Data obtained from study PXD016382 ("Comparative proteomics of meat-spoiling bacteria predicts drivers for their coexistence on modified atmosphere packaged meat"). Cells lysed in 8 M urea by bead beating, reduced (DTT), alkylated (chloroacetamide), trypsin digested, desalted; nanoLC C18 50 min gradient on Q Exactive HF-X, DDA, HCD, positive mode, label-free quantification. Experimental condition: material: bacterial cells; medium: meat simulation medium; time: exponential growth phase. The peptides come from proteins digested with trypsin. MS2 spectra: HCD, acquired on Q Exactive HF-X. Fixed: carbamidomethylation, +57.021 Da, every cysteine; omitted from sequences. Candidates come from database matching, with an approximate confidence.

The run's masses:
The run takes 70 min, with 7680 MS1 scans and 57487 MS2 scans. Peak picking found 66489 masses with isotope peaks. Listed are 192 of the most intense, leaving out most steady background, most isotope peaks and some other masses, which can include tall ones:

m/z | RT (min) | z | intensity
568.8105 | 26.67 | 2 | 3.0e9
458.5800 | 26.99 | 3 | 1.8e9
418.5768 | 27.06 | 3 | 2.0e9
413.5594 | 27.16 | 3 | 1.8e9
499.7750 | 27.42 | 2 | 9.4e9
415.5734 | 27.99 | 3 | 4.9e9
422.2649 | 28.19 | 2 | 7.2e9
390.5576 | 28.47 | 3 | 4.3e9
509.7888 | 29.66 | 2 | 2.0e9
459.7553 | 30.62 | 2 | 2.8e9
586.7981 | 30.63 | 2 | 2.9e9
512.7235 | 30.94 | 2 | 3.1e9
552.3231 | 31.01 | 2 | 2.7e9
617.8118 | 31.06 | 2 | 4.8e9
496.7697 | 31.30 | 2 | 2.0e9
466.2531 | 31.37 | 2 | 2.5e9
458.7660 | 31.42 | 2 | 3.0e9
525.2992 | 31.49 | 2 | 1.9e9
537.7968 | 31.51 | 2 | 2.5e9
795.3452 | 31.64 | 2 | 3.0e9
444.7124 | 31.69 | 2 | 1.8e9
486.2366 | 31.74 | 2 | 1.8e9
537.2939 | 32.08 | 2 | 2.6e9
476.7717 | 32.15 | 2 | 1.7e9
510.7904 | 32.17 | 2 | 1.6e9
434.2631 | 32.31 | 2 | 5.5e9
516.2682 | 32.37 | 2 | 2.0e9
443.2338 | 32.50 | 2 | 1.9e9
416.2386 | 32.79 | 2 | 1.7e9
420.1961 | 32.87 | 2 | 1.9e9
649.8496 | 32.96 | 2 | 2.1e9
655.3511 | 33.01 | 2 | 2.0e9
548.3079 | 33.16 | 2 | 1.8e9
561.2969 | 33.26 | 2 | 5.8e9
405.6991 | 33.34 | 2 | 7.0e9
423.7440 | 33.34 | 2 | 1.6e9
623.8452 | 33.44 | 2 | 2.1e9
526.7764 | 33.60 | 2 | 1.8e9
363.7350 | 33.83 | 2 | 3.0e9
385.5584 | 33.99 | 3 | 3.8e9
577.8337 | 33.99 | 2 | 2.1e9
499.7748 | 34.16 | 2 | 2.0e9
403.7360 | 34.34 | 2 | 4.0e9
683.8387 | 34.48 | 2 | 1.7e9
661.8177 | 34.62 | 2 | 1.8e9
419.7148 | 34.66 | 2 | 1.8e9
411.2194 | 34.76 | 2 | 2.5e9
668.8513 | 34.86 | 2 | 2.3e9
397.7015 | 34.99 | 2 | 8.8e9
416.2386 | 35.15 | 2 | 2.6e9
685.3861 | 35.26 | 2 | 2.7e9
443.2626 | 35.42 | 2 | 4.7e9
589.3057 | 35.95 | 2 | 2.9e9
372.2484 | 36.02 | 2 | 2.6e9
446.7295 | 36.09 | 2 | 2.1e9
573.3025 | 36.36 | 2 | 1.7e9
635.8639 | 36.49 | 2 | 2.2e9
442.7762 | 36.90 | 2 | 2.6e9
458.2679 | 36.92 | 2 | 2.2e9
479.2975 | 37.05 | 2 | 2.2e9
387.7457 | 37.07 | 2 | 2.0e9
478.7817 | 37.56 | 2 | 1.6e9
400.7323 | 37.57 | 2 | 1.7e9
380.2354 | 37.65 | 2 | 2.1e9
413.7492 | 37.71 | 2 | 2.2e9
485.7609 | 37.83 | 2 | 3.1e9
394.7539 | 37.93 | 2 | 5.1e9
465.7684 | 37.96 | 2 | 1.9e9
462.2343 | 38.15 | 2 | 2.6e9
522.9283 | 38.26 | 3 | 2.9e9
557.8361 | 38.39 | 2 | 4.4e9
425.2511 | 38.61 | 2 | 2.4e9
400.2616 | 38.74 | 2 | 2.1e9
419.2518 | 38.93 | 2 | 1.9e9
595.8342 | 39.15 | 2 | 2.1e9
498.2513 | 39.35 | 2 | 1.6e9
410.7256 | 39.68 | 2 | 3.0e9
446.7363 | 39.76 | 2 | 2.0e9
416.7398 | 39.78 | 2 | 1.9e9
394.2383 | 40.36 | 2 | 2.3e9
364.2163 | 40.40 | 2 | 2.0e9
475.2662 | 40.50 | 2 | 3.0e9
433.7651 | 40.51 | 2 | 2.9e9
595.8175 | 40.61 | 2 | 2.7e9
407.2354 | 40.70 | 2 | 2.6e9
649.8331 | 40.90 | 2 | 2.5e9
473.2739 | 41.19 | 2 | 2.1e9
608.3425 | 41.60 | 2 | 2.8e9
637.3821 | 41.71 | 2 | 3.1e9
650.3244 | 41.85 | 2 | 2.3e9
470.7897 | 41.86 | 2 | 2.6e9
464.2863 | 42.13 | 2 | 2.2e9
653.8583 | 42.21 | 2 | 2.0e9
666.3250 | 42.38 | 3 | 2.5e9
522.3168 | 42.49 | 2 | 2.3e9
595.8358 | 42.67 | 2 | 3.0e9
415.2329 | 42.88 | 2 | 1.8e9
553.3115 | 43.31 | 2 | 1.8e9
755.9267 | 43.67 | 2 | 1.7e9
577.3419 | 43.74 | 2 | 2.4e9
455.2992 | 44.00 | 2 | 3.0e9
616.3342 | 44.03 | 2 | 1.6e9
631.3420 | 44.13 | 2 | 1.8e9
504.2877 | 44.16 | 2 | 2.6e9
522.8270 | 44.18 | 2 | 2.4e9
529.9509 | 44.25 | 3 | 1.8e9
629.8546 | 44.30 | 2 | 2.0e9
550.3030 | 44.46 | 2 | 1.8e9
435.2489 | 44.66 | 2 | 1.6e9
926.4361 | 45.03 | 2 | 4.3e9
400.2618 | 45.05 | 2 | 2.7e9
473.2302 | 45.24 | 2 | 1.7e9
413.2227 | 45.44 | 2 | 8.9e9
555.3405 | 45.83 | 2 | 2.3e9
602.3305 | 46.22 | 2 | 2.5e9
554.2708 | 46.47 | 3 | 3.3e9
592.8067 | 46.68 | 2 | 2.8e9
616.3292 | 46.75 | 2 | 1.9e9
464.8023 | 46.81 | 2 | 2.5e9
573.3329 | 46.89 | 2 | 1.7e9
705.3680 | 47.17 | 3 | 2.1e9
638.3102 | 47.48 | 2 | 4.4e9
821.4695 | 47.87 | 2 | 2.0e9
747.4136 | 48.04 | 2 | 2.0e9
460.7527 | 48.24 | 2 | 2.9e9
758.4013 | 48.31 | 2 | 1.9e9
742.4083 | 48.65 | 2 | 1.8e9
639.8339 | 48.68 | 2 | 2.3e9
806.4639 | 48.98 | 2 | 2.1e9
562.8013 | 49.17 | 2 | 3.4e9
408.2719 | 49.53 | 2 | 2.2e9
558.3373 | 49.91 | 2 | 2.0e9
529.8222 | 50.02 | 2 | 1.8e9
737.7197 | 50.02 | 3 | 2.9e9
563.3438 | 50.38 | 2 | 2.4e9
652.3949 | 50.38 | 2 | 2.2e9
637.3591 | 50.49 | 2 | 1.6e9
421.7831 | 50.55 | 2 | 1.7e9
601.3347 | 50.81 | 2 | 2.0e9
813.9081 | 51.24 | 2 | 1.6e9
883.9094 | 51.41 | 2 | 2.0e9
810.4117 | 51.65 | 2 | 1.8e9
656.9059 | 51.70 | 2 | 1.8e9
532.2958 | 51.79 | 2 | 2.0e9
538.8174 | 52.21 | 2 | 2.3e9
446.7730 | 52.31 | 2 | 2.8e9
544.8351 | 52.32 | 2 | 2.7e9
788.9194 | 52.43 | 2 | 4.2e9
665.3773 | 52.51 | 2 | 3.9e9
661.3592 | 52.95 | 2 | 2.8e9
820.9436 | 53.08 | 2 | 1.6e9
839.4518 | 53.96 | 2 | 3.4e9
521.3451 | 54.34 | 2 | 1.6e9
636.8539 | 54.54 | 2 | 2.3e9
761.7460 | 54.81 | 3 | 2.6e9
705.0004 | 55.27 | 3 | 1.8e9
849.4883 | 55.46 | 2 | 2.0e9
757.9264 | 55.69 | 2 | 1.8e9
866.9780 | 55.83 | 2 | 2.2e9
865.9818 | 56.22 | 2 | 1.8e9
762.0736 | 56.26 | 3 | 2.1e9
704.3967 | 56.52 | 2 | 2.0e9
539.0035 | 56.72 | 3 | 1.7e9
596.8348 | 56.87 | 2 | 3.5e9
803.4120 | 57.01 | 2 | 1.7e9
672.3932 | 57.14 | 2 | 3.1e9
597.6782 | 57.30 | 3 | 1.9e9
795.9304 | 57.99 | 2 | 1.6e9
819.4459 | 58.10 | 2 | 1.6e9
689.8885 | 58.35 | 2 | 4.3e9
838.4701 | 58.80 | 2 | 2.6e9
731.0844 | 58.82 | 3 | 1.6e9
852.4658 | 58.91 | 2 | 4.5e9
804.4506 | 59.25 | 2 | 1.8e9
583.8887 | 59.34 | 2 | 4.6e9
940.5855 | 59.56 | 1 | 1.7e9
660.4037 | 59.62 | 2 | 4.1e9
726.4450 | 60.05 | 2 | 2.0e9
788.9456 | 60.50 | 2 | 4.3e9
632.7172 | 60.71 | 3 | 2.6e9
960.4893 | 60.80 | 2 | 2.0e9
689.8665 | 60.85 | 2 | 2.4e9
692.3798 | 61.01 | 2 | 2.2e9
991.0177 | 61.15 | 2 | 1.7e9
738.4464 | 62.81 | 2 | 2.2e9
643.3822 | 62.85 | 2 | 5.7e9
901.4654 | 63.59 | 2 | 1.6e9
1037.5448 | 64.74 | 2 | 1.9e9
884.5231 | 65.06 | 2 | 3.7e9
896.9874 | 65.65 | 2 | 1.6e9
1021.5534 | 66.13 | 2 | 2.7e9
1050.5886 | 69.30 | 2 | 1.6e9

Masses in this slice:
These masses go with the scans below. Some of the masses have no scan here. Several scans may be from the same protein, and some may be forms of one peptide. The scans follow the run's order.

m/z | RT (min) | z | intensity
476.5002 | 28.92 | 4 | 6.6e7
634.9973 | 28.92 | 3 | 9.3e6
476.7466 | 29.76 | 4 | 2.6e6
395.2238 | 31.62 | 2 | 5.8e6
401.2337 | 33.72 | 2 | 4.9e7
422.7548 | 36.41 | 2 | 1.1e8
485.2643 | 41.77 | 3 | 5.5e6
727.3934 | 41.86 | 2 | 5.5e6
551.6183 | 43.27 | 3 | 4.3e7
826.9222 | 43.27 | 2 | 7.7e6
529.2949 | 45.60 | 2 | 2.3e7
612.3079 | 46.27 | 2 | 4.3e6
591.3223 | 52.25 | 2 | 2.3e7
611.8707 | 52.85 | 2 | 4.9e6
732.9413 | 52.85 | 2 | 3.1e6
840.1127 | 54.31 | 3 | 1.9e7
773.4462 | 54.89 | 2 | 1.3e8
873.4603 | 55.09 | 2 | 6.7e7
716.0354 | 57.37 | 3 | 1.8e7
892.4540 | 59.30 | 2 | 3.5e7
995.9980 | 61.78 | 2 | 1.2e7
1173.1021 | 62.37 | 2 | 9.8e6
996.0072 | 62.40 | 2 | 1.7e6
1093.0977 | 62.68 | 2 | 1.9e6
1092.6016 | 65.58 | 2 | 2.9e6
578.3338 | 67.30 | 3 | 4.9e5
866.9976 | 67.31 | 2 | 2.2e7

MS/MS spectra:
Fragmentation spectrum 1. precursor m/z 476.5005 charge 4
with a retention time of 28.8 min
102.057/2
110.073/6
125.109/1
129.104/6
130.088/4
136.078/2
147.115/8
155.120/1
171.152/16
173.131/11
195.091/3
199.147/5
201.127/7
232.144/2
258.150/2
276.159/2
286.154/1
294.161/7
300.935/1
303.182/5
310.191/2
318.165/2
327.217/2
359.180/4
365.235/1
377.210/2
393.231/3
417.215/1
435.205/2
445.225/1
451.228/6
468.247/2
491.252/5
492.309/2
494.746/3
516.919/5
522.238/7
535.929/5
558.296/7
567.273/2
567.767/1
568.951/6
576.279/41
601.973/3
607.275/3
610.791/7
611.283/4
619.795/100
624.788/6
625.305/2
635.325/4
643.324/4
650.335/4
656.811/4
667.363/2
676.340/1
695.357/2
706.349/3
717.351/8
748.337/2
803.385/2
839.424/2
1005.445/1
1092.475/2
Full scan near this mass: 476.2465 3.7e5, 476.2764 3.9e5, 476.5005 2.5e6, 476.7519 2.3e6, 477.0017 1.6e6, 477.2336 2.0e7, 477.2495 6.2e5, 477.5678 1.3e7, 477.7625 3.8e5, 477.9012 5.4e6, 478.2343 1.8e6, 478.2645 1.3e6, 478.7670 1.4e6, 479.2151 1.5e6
Plausible peptides:
  VVVGHVVTCEQHPNAEK: 99%
Peak assignments: Imm-E (102.057), Imm-H (110.073), y1-H2O (129.104), y1-NH3 (130.088), y1 (147.115), a2 (171.152), b2 (199.147), y2-H2O (258.150), y2 (276.159), internal VGH (294.161), internal VVGH (393.231), y13(3+) (516.919), y14(3+) (535.929), y5 (558.296), y15(3+) (568.951), y16(3+) (601.973), y10(2+) (607.275), y11(2+) (656.811), y6 (695.357), y12(2+) (706.349), y14(2+) (803.385)

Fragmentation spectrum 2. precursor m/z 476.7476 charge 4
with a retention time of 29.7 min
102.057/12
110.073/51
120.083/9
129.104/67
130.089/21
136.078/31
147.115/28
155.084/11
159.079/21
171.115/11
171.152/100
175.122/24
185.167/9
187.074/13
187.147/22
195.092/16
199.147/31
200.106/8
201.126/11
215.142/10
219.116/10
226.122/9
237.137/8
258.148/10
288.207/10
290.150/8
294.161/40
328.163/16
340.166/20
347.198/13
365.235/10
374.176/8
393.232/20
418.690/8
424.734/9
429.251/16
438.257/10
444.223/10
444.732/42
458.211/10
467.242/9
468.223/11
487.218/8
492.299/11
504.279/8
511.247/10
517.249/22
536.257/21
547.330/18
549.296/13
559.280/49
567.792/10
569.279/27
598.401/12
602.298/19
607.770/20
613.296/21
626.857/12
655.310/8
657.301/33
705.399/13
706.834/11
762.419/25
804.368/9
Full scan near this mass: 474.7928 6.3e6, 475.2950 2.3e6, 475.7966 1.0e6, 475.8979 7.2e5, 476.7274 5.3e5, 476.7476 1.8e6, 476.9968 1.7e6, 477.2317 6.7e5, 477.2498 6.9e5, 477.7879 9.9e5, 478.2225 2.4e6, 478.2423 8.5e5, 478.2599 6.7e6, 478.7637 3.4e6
Compared with scan 1, this peptide measures about 0.99 Da heavier. The peaks in common include that scan's b2 and y1. Shifted by that mass, divided by the ion's charge: scan 1's y5 to 559.280, y10(2+) to 607.770, y11(2+) to 657.301, y12(2+) to 706.834, y13(3+) to 517.249.
Plausible peptides:
  VVVGHVVTCEQHPN(deam)AEK: 98%
Peak assignments: Imm-E (102.057), Imm-H (110.073), y1-H2O (129.104), y1-NH3 (130.089), y1 (147.115), a2 (171.152), b2 (199.147), y2-H2O (258.148), internal VGH (294.161), y6-NH3(2+) (340.166), y3 (347.198), internal VVGH (393.232), y8-H2O(2+) (468.223), b5 (492.299), y13(3+) (517.249), y14(3+) (536.257), y5 (559.280), y15(3+) (569.279), y16(3+) (602.298), y10(2+) (607.770), y11(2+) (657.301), y12(2+) (706.834)

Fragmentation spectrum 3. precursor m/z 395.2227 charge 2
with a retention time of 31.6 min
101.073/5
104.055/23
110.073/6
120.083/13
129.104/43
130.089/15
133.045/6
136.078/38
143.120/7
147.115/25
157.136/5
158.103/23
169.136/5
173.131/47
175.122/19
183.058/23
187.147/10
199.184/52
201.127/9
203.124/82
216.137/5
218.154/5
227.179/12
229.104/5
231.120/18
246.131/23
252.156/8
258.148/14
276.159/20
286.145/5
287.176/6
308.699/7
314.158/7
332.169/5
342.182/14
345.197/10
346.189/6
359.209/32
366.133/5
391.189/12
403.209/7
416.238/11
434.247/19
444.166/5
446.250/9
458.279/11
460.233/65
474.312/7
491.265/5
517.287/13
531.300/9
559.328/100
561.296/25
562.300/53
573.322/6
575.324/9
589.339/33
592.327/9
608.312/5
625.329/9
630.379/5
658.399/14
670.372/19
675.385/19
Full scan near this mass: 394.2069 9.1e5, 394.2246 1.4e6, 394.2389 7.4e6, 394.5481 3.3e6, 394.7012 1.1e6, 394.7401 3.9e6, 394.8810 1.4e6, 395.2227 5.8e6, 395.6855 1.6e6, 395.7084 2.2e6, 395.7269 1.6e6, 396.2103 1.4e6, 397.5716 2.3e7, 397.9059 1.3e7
Plausible peptides:
  MVTVPSR: 98%
Peak assignments: Imm-M (104.055), y1 (175.122), a2 (203.124), b2 (231.120), b3-H2O (314.158), b3 (332.169), y3-NH3 (342.182), y3 (359.209), y4 (458.279), y5 (559.328), y6 (658.399)

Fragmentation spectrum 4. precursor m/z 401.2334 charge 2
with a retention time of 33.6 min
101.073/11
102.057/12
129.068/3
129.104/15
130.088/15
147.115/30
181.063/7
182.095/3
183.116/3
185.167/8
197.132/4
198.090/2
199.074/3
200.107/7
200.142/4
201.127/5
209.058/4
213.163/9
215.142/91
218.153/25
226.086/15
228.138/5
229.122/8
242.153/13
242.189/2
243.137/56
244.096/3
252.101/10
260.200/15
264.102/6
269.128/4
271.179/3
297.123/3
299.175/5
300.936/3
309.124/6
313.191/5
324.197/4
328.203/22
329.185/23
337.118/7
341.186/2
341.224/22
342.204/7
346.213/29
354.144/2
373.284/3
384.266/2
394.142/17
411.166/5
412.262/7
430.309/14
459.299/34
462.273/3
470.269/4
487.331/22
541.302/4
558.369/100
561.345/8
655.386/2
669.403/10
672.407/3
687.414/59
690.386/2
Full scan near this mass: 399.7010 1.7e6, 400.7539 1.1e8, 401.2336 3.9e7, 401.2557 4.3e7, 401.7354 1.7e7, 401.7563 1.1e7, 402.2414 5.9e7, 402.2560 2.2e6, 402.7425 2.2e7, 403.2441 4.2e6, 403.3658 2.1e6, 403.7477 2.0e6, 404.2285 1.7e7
Plausible peptides:
  ENAGGLLK: 99%
Peak assignments: a1 (102.057), y1-H2O (129.104), y1-NH3 (130.088), y1 (147.115), b2-H2O (226.086), internal GGL (228.138), y2-H2O (242.189), b2 (244.096), y2 (260.200), b3-H2O (297.123), internal AGGL (299.175), internal GGLL (341.224), b4-H2O (354.144), y3 (373.284), b5-H2O (411.166), y4 (430.309), y5 (487.331), y6 (558.369), y7-NH3 (655.386), y7 (672.407)

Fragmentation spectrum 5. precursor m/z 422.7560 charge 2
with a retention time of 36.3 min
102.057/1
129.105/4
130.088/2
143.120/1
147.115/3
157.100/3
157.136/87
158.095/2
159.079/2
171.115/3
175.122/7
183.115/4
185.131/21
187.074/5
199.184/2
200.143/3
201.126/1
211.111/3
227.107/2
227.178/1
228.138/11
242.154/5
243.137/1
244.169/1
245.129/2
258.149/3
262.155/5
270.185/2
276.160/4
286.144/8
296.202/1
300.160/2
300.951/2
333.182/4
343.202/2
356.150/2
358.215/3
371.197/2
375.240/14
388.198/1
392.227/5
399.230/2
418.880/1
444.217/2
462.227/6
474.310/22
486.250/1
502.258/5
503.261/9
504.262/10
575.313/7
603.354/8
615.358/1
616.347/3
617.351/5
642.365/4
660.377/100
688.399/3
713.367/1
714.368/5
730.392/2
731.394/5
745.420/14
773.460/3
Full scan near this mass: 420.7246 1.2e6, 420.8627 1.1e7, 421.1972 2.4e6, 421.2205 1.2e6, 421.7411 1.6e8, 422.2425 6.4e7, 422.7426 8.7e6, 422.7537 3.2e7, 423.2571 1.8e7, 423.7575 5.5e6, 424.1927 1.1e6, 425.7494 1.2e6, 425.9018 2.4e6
Plausible peptides:
  ALGEVISR: 99%
Peak assignments: Imm-E (102.057), internal LG-CO (143.120), a2 (157.136), y1-NH3 (158.095), internal GE-CO (159.079), internal LG (171.115), y1 (175.122), internal IS-H2O (183.115), b2 (185.131), internal GE (187.074), internal IS (201.126), b3 (242.154), y2-NH3 (245.129), y2 (262.155), internal GEV (286.144), internal LGE (300.160), a4 (343.202), y3-NH3 (358.215), b4 (371.197), y3 (375.240), internal LGEV (399.230), y4 (474.310), y5 (603.354), y6-H2O (642.365), y6 (660.377), y7 (773.460)

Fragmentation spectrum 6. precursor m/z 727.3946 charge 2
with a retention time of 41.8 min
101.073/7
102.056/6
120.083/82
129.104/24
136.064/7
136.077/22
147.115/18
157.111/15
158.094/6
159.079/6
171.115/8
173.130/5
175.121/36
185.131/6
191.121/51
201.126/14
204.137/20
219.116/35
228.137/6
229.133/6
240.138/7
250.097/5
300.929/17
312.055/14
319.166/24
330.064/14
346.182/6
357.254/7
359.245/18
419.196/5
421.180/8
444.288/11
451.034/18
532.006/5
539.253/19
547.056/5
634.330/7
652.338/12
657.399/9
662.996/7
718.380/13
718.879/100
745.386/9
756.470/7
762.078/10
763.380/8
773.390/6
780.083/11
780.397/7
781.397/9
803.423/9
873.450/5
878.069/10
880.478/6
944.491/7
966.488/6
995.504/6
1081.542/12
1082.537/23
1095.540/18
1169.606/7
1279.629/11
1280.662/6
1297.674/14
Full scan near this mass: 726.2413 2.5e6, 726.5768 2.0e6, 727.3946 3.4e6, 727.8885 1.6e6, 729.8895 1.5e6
Plausible peptides:
  RQSNVAFYEIAR: 99%
Peak assignments: Imm-Q (101.073), Imm-E (102.056), Imm-F (120.083), Imm-Y (136.077), y1-H2O (157.111), y1-NH3 (158.094), internal VA (171.115), y1 (175.121), internal IA (185.131), internal AF-CO (191.121), internal AF (219.116), y2-NH3 (229.133), y3 (359.245), y5-NH3 (634.330), prec-H2O(2+) (718.380), prec-NH3(2+) (718.879), y6-NH3 (781.397), b7 (803.423), b8 (966.488), b9 (1095.540), y10 (1169.606), y11-NH3 (1280.662), y11 (1297.674)

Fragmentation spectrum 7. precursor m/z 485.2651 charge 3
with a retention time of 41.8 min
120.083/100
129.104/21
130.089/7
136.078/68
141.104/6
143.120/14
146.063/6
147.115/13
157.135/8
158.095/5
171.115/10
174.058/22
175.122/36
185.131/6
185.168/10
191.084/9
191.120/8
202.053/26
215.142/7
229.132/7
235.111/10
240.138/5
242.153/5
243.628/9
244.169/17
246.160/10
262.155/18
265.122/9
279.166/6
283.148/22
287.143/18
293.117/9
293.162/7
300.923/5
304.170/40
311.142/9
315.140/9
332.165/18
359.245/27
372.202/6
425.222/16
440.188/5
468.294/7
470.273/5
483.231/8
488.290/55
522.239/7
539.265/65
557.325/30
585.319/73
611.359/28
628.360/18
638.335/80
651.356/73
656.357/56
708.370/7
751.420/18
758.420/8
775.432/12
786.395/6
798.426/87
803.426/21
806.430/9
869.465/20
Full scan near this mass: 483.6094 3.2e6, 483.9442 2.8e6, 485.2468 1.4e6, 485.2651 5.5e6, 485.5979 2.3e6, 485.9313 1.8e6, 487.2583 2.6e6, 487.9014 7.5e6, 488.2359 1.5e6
Same neutral mass as scan 6, in a different charge state and at about the same time. The peaks in common include scan 6's b7, y1 and y3.
Plausible peptides:
  RQSNVAFYEIAR: 99%
Peak assignments: Imm-F (120.083), Imm-Y (136.078), internal VA-CO (143.120), internal IA-CO (157.135), y1-NH3 (158.095), internal VA (171.115), y1 (175.122), internal IA (185.131), y2-NH3 (229.132), b4(2+) (243.628), y2 (246.160), internal YE-CO (265.122), internal FY-CO (283.148), internal YE (293.117), b5(2+) (293.162), internal FY (311.142), y3 (359.245), b3 (372.202), internal FYE (440.188), y4 (488.290), b9-H2O(2+) (539.265), a5 (557.325), b5 (585.319), a6 (628.360), y5 (651.356), b6 (656.357), a7 (775.432), b7-NH3 (786.395), y6 (798.426), b7 (803.426), y7 (869.465)

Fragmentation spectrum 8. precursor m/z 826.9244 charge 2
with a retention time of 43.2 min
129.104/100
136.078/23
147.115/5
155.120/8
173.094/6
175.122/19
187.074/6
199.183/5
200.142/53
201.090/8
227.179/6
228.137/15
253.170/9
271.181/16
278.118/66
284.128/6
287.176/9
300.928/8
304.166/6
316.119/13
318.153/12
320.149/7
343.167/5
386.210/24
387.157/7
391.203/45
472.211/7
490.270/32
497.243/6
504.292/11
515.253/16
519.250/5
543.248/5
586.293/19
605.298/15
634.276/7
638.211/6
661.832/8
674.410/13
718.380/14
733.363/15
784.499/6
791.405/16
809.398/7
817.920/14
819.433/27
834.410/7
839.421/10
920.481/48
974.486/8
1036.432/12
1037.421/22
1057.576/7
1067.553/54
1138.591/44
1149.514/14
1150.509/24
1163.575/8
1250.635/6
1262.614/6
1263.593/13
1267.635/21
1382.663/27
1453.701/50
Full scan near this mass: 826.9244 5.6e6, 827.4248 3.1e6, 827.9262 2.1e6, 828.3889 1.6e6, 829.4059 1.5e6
Plausible peptides:
  AKADEAFTTLDSVER: 99%
Peak assignments: internal EA-CO (173.094), y1 (175.122), internal AD (187.074), b2 (200.142), internal EA (201.090), b3-H2O (253.170), b3 (271.181), y2 (304.166), internal ADE (316.119), b4 (386.210), internal ADEA (387.157), y4 (490.270), b5-H2O (497.243), b5 (515.253), b6 (586.293), y5 (605.298), y6 (718.380), b7 (733.363), y14(2+) (791.405), prec-H2O(2+) (817.920), y7 (819.433), b8 (834.410), y8 (920.481), y9 (1067.553), y10 (1138.591), b11 (1163.575), y11 (1267.635), y12 (1382.663), y13 (1453.701)

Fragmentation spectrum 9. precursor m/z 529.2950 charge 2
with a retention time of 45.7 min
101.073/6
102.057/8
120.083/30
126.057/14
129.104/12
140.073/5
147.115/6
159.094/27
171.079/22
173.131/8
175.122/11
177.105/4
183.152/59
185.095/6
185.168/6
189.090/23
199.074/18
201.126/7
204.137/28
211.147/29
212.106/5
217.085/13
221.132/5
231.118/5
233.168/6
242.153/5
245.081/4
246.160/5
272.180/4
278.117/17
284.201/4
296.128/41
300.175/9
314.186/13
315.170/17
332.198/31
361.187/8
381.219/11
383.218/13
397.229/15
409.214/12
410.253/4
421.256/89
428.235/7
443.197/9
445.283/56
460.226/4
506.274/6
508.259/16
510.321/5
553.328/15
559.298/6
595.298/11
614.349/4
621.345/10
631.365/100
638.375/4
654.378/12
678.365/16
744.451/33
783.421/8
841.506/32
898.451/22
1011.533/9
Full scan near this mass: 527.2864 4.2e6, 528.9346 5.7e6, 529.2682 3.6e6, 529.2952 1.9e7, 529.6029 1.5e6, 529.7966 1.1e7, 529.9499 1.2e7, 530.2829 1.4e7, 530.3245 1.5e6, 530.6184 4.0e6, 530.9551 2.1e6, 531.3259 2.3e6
Plausible peptides:
  ESPLWLQGK: 99%
Peak assignments: Imm-Q (101.073), a1 (102.057), y1-H2O (129.104), y1 (147.115), Imm-W (159.094), internal PL-CO (183.152), internal SP (185.095), a2 (189.090), b2-H2O (199.074), y2 (204.137), internal PL (211.147), b2 (217.085), internal LQ (242.153), internal LW-CO (272.180), b3-H2O (296.128), internal LW (300.175), y3-H2O (314.186), y3-NH3 (315.170), y3 (332.198), internal PLW (397.229), b4-H2O (409.214), y7(2+) (421.256), internal WLQ (428.235), y4 (445.283), b5-H2O (595.298), y5 (631.365), internal PLWLQ (638.375), y6 (744.451), y7 (841.506)
Another precursor seems to contribute: SDKYGENLGLFGER, 3+, precursor 528.93. Ions: y1 (175.122), y3 (361.187), y4 (508.259), y5 (621.345), y6 (678.365)

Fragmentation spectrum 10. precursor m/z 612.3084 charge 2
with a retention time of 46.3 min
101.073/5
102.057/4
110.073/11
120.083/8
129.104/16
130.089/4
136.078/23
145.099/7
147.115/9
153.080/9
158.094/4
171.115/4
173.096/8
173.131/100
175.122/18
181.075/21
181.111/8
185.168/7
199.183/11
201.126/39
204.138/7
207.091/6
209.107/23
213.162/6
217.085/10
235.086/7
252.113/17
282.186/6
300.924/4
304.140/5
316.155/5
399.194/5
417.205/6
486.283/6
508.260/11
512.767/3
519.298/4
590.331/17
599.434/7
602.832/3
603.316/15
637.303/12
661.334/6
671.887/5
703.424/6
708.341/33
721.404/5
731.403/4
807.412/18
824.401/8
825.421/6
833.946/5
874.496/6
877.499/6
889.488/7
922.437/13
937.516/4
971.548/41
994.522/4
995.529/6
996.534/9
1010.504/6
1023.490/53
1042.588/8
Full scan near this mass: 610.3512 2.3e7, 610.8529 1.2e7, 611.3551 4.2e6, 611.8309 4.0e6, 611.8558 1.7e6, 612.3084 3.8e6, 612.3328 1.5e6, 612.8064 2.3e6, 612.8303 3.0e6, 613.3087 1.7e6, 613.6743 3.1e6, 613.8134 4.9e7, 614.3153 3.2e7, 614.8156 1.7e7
Plausible peptides:
  TVTDVAEAFDR: 99%
Peak assignments: Imm-E (102.057), Imm-F (120.083), y1-NH3 (158.094), internal VA (171.115), a2 (173.131), y1 (175.122), b2 (201.126), internal TD (217.085), internal VTD (316.155), b4-H2O (399.194), b4 (417.205), y4 (508.260), y5 (637.303), y6 (708.341), y7 (807.412), y8 (922.437), y9 (1023.490)

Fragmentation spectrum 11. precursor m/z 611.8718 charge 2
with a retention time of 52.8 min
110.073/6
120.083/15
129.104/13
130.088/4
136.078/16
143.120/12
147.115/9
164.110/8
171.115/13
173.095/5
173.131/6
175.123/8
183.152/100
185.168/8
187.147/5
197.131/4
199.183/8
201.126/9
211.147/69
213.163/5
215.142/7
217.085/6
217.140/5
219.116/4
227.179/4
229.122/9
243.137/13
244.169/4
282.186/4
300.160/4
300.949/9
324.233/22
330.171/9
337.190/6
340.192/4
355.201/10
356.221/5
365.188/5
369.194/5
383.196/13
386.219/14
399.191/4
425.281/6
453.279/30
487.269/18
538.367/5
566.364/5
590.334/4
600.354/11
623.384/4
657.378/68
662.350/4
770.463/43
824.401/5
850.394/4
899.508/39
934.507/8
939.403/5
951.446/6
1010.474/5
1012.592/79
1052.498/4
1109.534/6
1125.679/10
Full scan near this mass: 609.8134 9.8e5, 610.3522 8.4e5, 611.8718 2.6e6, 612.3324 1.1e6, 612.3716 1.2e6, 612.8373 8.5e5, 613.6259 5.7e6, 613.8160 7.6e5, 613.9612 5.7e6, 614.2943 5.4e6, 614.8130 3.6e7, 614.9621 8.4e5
Plausible peptides:
  PILELGITPNR: 99%
Peak assignments: internal LG-CO (143.120), internal LG (171.115), y1 (175.123), a2 (183.152), internal IT-CO (187.147), internal IT-H2O (197.131), internal IL-CO (199.183), b2 (211.147), internal IT (215.142), internal IL (227.179), internal LE (243.137), internal ELG (300.160), b3 (324.233), internal ILE (356.221), y3-NH3 (369.194), y3 (386.219), a4 (425.281), b4 (453.279), y4 (487.269), a5 (538.367), b5 (566.364), y5 (600.354), b6 (623.384), y6 (657.378), y7 (770.463), y8 (899.508), y9 (1012.592), y10 (1125.679)

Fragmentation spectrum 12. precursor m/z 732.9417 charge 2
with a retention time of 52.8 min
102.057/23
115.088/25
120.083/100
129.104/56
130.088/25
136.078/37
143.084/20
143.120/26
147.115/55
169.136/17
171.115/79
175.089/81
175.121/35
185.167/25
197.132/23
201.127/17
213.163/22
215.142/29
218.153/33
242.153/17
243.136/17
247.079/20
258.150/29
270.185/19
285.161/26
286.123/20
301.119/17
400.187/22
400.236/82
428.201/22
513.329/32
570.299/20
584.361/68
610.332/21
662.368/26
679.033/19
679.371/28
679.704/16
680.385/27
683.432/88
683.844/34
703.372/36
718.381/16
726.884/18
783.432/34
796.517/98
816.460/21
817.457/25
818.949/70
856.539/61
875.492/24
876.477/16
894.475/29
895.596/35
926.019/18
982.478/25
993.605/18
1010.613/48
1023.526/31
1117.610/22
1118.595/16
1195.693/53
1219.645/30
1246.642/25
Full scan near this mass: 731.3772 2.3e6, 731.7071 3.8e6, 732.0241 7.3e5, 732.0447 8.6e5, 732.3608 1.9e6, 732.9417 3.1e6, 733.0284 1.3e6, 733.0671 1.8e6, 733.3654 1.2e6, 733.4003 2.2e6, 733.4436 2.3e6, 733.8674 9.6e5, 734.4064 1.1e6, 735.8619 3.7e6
Plausible peptides:
  VAVGQDVIVALPGAR: 99%
Peak assignments: a2 (143.120), b2 (171.115), y1 (175.121), b3 (270.185), internal VGQ (285.161), internal GQD (301.119), internal VGQD (400.187), y4 (400.236), b6 (570.299), y6 (584.361), y7 (683.432), y8 (796.517), y9 (895.596), y10 (1010.613), y12 (1195.693)

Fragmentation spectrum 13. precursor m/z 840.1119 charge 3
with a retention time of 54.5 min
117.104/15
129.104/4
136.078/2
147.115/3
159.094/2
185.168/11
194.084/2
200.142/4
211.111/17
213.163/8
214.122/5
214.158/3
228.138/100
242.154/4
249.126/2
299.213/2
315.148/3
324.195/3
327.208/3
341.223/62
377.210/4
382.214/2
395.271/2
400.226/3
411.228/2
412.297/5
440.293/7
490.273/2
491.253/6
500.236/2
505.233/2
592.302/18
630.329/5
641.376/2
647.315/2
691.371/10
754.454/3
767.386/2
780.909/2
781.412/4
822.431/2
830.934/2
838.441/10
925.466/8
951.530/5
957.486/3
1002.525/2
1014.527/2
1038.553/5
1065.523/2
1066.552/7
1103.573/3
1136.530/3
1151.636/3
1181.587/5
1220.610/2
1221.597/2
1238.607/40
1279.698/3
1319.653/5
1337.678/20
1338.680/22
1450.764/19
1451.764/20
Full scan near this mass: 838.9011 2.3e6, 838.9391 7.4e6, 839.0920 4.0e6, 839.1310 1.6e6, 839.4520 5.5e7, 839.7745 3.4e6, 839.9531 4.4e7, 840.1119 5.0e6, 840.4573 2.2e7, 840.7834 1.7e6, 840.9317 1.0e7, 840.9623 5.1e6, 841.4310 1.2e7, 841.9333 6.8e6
Plausible peptides:
  AAAIYLGTEEVGYLGQLHPSEAAR as its M+2 isotope: 60%
  AAAIYLGTEEVGYLGQ(deam)LHPSEAAR as its M+1 isotope: 5%
  anything else: 35%
A deamidated peptide is hard to tell from a heavier isotope of the unmodified one.
Peak assignments (top candidate): Imm-Y (136.078), b3 (214.122), a4 (299.213), b4 (327.208), b5 (490.273), y6 (630.329), y7 (767.386), y18(2+) (957.486), b13 (1338.680), b14 (1451.764)

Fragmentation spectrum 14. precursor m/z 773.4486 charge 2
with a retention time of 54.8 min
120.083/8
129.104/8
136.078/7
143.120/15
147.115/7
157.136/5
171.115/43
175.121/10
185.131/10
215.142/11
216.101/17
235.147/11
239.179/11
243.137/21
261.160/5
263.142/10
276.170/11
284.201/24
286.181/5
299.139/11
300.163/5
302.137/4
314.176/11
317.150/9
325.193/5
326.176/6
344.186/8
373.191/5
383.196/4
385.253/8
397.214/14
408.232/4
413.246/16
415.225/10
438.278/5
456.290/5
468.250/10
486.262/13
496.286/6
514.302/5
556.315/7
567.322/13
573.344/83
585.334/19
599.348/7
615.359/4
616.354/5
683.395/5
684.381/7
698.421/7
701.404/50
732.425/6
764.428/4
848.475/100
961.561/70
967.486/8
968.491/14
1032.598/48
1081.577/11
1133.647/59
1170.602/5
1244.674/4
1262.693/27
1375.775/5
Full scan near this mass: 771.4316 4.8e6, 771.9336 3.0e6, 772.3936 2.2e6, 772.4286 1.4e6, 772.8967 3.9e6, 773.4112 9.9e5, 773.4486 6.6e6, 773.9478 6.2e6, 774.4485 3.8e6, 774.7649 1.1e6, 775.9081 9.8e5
Plausible peptides:
  VALETALFQPTVTR: 99%
Peak assignments: Imm-F (120.083), a2 (143.120), internal AL-CO (157.136), b2 (171.115), y1 (175.121), internal AL (185.131), internal LE-CO (215.142), internal LE (243.137), y2 (276.170), b3 (284.201), internal TAL (286.181), internal ETA (302.137), internal ALE (314.176), internal LET-H2O (326.176), internal LET (344.186), internal FQP (373.191), a4 (385.253), b4 (413.246), internal ALET (415.225), b5-H2O (496.286), y5-NH3 (556.315), y10(2+) (567.322), y5 (573.344), b6 (585.334), y6-H2O (683.395), y6-NH3 (684.381), b7 (698.421), y6 (701.404), y7 (848.475), y8 (961.561), y9 (1032.598), y10 (1133.647), y11-H2O (1244.674), y11 (1262.693), y12 (1375.775)

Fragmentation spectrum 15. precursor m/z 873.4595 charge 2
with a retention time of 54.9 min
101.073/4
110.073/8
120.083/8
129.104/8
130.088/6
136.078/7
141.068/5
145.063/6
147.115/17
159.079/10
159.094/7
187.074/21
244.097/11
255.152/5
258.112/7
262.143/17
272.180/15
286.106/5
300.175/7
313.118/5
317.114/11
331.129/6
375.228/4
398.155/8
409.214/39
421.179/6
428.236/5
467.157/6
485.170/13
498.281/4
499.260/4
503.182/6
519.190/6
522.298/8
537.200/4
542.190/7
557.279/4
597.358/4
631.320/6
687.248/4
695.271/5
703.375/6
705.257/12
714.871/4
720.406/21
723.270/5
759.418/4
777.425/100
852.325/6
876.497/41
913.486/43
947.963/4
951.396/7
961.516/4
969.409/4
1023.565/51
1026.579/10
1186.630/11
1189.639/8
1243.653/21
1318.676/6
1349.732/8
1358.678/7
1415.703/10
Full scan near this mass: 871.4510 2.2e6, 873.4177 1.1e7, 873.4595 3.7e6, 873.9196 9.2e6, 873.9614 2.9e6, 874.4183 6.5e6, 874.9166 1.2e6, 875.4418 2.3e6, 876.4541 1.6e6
Plausible peptides:
  WLQEYLPNLNQEAK: 90%
Peak assignments: Imm-Q (101.073), y1-H2O (129.104), y1-NH3 (130.088), Imm-Y (136.078), y1 (147.115), Imm-W (159.094), a2 (272.180), b2 (300.175), b3 (428.236), b4 (557.279), y12-H2O(2+) (714.871), y8 (913.486), y9 (1026.579), y10 (1189.639), y11 (1318.676)
Another precursor seems to contribute: GEGSGDGYFVGPTIFDK, 2+, precursor 873.41. Ions: b2 (187.074), b3 (244.097), y2 (262.143), b4 (331.129), y3 (409.214), b6 (503.182), y4 (522.298), y6 (720.406), b8 (723.270), y7 (777.425), y8 (876.497), b10 (969.409), y9 (1023.565), y10 (1186.630), y11 (1243.653), y12 (1358.678), y13 (1415.703)

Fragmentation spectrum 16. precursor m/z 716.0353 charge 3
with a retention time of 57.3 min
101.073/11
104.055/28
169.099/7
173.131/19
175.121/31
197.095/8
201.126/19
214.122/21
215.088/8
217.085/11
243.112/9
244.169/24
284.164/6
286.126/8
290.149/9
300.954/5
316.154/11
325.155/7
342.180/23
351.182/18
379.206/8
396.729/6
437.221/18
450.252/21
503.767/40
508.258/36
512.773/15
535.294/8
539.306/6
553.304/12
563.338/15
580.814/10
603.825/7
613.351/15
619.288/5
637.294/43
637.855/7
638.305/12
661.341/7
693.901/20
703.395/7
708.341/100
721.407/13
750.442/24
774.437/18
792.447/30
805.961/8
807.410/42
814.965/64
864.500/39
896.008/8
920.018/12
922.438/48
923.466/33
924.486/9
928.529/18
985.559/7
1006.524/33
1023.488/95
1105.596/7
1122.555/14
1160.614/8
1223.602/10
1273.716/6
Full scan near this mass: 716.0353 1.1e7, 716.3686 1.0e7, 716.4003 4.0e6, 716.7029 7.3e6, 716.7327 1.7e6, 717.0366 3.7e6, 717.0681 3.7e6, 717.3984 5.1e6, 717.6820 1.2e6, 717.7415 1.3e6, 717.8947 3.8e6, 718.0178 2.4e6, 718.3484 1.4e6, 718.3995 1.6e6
Compared with scan 10, this peptide measures about 922.48 Da heavier. Recurring here: scan 10's y1, y4, y6, y7, y8 and y9.
Plausible peptides:
  VNHVLGTAMTVTDVAEAFDR: 99%
Peak assignments: Imm-M (104.055), internal TV-CO (173.131), y1 (175.121), b2-NH3 (197.095), internal TV (201.126), b2 (214.122), internal TD (217.085), y2 (290.149), internal VTD (316.154), b3 (351.182), b8(2+) (396.729), y3 (437.221), b4 (450.252), b10-H2O(2+) (503.767), y4 (508.258), b10(2+) (512.773), b11-H2O(2+) (553.304), b5 (563.338), b12-H2O(2+) (603.825), y5-H2O (619.288), b13-H2O(2+) (661.341), b7-H2O (703.395), y6 (708.341), b7 (721.407), b8-H2O (774.437), b8 (792.447), y7 (807.410), y8 (922.438), b10-H2O (1006.524), y9 (1023.488), b11-H2O (1105.596), y10 (1122.555), y11 (1223.602)

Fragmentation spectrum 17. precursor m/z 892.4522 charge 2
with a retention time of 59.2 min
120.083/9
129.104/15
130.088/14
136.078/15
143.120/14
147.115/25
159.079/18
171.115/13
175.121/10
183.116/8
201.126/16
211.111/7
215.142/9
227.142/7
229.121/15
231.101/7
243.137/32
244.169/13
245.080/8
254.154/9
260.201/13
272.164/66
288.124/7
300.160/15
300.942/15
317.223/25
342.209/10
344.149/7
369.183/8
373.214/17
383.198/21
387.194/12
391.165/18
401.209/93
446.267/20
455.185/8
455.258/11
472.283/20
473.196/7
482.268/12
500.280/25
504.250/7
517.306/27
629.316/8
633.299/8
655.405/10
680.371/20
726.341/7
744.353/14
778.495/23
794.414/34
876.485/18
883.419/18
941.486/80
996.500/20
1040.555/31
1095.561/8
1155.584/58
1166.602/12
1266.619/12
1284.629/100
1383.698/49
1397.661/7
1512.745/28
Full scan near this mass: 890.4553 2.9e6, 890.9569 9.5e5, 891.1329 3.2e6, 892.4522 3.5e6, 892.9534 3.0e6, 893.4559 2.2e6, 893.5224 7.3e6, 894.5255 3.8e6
Plausible peptides:
  TGIEVEDVFNYAEGIK: 99%
Peak assignments: Imm-F (120.083), y1-H2O (129.104), y1-NH3 (130.088), Imm-Y (136.078), internal GI-CO (143.120), y1 (147.115), b2 (159.079), internal GI (171.115), internal EV-CO (201.126), internal EV-H2O (211.111), internal IE-CO (215.142), internal EV (229.121), internal IE (243.137), a3 (244.169), internal ED (245.080), b3-H2O (254.154), y2 (260.201), b3 (272.164), internal GIE (300.160), y3 (317.223), internal IEV (342.209), internal VED (344.149), a4 (373.214), b4-H2O (383.198), b4 (401.209), y4 (446.267), a5 (472.283), internal EVED (473.196), b5-H2O (482.268), b5 (500.280), y5 (517.306), y6 (680.371), b7-H2O (726.341), b7 (744.353), y7 (794.414), y8 (941.486), y9 (1040.555), y10 (1155.584), y11-H2O (1266.619), y11 (1284.629), y12 (1383.698), y13 (1512.745)

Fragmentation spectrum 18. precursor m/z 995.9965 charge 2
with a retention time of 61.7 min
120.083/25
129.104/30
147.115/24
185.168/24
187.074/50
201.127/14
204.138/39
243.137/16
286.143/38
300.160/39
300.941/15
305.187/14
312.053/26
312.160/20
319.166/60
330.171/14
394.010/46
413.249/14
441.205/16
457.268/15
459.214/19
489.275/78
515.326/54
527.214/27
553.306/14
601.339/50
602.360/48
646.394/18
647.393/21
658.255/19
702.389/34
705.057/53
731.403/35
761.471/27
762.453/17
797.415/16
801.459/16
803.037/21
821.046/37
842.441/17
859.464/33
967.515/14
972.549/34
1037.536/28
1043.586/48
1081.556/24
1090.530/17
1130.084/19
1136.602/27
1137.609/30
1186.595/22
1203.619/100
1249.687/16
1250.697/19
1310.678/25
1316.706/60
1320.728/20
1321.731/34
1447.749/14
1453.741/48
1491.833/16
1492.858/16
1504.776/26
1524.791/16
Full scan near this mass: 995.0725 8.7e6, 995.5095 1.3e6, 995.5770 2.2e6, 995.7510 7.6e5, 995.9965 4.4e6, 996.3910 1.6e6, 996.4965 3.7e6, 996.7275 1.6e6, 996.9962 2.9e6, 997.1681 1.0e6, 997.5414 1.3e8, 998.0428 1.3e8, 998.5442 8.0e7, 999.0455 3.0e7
Plausible peptides:
  GEVSNGMICALQELGIDGK: 99%
Peak assignments: y1-H2O (129.104), y1 (147.115), b2 (187.074), y2 (204.138), internal EL (243.137), b3 (286.143), internal ELG (300.160), y3 (319.166), internal ELGI (413.249), y5 (489.275), b6-NH3 (527.214), y6 (602.360), b7-NH3 (658.255), y7 (731.403), y8-NH3 (842.441), y8 (859.464), y9 (972.549), y10 (1043.586), y11-NH3 (1186.595), y11 (1203.619), y12 (1316.706), y13 (1447.749), y14 (1504.776)
Another precursor seems to contribute: KLTLEESLEFLADDEYCEVTPESIR, 3+, precursor 996.16. Ions: y5 (601.339), y6 (702.389), y7 (801.459), y9 (1090.530)

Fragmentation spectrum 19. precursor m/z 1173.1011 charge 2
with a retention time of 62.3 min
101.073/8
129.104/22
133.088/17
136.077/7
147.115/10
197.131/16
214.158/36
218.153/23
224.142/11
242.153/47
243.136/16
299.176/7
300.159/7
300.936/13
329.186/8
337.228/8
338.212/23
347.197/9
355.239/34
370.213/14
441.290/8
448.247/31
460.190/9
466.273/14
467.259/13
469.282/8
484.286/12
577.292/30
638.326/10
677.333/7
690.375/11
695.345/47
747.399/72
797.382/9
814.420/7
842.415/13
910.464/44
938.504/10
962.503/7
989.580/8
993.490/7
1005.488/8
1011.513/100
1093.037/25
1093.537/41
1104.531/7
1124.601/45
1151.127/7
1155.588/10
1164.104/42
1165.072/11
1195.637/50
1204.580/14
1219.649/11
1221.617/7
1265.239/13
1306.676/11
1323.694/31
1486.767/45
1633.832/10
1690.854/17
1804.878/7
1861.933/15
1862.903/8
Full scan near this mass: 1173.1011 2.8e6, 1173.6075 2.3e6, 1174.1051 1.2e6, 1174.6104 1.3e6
Plausible peptides:
  QLLEGNGFYQAITYGLETEAK: 99%
Peak assignments: a1 (101.073), y1-H2O (129.104), Imm-Y (136.077), y1 (147.115), a2 (214.158), y2 (218.153), b2-H2O (224.142), b2 (242.153), internal LE (243.136), internal LEG (300.159), y3-H2O (329.186), b3-H2O (337.228), b3-NH3 (338.212), y3 (347.197), b3 (355.239), y4 (448.247), b4-H2O (466.273), b4-NH3 (467.259), b4 (484.286), y5 (577.292), b6-NH3 (638.326), y6 (690.375), b7-NH3 (695.345), y7 (747.399), b8-NH3 (842.415), y8 (910.464), b9-NH3 (1005.488), y9 (1011.513), y10 (1124.601), prec-H2O(2+) (1164.104), y11 (1195.637), b11-NH3 (1204.580), b11 (1221.617), y12-NH3 (1306.676), y12 (1323.694), y13 (1486.767), y14 (1633.832), y15 (1690.854), y17 (1861.933)

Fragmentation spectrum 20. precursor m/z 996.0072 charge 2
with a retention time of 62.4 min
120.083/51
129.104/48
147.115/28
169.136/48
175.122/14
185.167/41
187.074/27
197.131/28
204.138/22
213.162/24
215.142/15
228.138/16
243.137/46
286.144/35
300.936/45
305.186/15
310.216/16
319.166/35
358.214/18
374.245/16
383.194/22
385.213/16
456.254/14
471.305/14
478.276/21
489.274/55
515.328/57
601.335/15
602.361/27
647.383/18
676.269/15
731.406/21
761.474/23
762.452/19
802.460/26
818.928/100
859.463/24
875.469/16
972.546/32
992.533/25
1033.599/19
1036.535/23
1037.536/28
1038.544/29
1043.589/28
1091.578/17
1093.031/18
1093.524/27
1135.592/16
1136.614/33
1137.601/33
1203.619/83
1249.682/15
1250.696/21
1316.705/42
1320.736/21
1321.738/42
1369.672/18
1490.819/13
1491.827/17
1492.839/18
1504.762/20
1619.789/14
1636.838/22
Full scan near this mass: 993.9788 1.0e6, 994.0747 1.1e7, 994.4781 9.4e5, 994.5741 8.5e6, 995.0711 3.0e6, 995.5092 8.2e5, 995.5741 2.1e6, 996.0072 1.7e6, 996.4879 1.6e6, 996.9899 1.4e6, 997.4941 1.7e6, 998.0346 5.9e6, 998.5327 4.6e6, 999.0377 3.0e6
The same precursor as scan 18. Shared peaks include that scan's y6, y7, y8, y9, y10, y11, y12 and y14.
Plausible peptides:
  GEVSNGMICALQELGIDGK: 90%
Peak assignments: y1-H2O (129.104), y1 (147.115), b2 (187.074), y2 (204.138), b3 (286.144), y3 (319.166), y5 (489.274), y6 (602.361), y7 (731.406), y8 (859.463), y9 (972.546), y10 (1043.589), y11 (1203.619), y12 (1316.705), y14 (1504.762)

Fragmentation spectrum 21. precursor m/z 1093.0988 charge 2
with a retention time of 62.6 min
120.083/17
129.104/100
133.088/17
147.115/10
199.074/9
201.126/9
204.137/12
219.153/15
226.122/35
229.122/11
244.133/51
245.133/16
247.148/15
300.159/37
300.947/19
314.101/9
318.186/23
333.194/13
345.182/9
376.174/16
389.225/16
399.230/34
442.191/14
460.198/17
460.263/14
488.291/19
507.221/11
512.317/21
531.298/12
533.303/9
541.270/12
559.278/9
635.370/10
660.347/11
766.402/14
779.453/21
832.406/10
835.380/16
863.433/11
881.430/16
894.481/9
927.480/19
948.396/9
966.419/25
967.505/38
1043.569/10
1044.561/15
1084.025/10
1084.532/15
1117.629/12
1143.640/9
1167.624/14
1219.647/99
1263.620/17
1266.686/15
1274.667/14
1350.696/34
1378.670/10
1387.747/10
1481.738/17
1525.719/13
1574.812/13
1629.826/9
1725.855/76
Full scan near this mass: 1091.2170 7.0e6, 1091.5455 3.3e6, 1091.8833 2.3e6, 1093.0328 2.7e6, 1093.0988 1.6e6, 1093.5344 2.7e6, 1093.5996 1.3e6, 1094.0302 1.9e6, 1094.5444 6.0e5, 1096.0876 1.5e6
Plausible peptides:
  DIAVLVNN(deam)EVTNATLEDIIK: 40%
  DIAVLVN(deam)NEVTNATLEDIIK: 40%
  anything else: 20%
Positional isomers that this scan does not fully resolve.
Peak assignments (top candidate): y1-H2O (129.104), y1 (147.115), a2 (201.126), b2 (229.122), b3 (300.159), b4 (399.230), b5 (512.317), y10 (1117.629), y14 (1574.812)

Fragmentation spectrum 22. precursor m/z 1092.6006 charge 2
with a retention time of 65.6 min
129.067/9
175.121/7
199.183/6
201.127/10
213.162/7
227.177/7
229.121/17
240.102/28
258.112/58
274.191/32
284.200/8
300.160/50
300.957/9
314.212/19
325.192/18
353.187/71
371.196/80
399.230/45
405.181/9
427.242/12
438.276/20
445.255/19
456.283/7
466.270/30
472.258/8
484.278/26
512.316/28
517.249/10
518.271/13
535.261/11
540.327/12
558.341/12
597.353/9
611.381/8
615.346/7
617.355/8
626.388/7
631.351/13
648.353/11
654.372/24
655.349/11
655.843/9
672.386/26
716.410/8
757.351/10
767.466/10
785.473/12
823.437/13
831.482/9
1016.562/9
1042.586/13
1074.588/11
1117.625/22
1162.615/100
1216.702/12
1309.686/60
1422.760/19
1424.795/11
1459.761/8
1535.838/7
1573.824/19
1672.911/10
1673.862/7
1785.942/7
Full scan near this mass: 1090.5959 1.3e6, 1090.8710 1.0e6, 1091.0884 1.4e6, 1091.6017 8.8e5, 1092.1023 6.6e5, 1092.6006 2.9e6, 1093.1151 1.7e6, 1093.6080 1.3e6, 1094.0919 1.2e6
Plausible peptides:
  DIAVLVNNEVTNATLEDIIK: 90%
Peak assignments: a2 (201.127), b2 (229.121), internal IAV (284.200), b3 (300.160), b4 (399.230), b5 (512.316), b6 (611.381), y5 (617.355), y7 (831.482), y9 (1016.562), y10 (1117.625), y11 (1216.702), y13 (1459.761), y14 (1573.824), y15 (1672.911), y16 (1785.942)

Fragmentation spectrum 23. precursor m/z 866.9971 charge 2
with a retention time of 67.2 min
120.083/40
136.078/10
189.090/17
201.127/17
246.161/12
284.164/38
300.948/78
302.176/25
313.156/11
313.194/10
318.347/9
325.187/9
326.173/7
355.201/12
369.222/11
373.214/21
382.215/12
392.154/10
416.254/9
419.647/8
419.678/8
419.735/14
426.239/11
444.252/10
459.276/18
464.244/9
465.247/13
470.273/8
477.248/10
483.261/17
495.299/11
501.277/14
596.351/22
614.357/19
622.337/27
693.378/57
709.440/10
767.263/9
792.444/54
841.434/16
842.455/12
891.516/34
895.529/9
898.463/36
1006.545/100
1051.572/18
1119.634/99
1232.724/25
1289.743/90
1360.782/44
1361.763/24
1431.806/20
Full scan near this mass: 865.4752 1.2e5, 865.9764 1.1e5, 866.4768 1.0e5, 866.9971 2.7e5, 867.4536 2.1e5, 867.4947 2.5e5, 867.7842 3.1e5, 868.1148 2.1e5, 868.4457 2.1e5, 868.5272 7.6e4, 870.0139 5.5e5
Plausible peptides:
  TSLAAGLLDVVAYNVAR: 99%
Peak assignments: Imm-Y (136.078), b2 (189.090), internal SL (201.127), y2 (246.161), b3-H2O (284.164), b3 (302.176), internal LAAG (313.194), b4-H2O (355.201), b4 (373.214), a5 (416.254), b5-H2O (426.239), b5 (444.252), y4 (459.276), b6-H2O (483.261), b6 (501.277), b7-H2O (596.351), b7 (614.357), y5 (622.337), y6 (693.378), b8-H2O (709.440), y7 (792.444), y8 (891.516), y9 (1006.545), y10 (1119.634), y11 (1232.724), y12 (1289.743), y13 (1360.782), y14 (1431.806)

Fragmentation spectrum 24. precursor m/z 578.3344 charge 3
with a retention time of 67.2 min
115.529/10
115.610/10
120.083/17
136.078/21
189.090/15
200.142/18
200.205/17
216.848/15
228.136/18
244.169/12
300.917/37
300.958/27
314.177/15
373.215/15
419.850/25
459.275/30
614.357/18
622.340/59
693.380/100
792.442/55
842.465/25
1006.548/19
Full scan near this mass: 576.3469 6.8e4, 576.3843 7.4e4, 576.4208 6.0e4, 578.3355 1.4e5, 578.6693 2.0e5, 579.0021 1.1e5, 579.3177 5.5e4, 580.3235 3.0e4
The same neutral mass as scan 23, at another charge and at about the same time. Shared peaks include that scan's b2, b4, b7, y4, y5, y6, y7 and y9.
Plausible peptides:
  TSLAAGLLDVVAYNVAR: 99%
Peak assignments: Imm-Y (136.078), b2 (189.090), internal DVV (314.177), b4 (373.215), y4 (459.275), b7 (614.357), y5 (622.340), y6 (693.380), y7 (792.442), y9 (1006.548)

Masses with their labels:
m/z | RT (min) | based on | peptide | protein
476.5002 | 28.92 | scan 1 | VVVGHVVTCEQHPNAEK | pheT
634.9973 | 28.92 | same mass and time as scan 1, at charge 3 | VVVGHVVTCEQHPNAEK | pheT
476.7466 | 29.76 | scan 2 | VVVGHVVTCEQHPN(deam)AEK | pheT
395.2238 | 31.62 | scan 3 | MVTVPSR | pheT
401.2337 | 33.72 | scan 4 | ENAGGLLK | pheT
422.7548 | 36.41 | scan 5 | ALGEVISR | pheT
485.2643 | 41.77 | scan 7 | RQSNVAFYEIAR | pheT
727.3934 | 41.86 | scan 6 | RQSNVAFYEIAR | pheT
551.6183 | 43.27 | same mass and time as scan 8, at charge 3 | AKADEAFTTLDSVER | pheT
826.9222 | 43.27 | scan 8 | AKADEAFTTLDSVER | pheT
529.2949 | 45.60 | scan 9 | ESPLWLQGK | pheT
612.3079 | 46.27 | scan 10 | TVTDVAEAFDR | pheT
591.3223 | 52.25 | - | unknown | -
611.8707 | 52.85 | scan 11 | PILELGITPNR | pheT
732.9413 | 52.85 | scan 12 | VAVGQDVIVALPGAR | pheT
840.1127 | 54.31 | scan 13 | AAAIYLGTEEVGYLGQLHPSEAAR as its M+2 isotope (uncertain) | pheT, if the peptide is right
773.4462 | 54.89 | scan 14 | VALETALFQPTVTR | pheT
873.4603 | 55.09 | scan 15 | WLQEYLPNLNQEAK | pheT
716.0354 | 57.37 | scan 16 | VNHVLGTAMTVTDVAEAFDR | pheT
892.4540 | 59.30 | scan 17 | TGIEVEDVFNYAEGIK | pheT
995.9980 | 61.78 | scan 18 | GEVSNGMICALQELGIDGK | pheT
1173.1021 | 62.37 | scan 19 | QLLEGNGFYQAITYGLETEAK | pheT
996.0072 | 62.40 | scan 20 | GEVSNGMICALQELGIDGK | pheT
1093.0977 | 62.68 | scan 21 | DIAVLVNN(deam)EVTNATLEDIIK (only a guess) | pheT, if the peptide is right
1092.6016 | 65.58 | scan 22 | DIAVLVNNEVTNATLEDIIK | pheT
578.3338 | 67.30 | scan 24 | TSLAAGLLDVVAYNVAR | pheT
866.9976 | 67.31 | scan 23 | TSLAAGLLDVVAYNVAR | pheT

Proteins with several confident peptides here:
- Scans 1, 2, 3, 4, 5, 6, 7, 8, 9, 10, 11, 12, 14, 15, 16, 17, 18, 19, 20, 22, 23 and 24: 18 peptides of Phenylalanine--tRNA ligase beta subunit (pheT, A0A1D2L887). These scans cover residues 7-44, 46-62, 85-99, 113-131, 163-173, 238-246, 291-305, 341-354, 422-441, 454-460, 509-529, 556-584 and 718-745 of its 802 residues. Scans 13 and 21 may belong here too.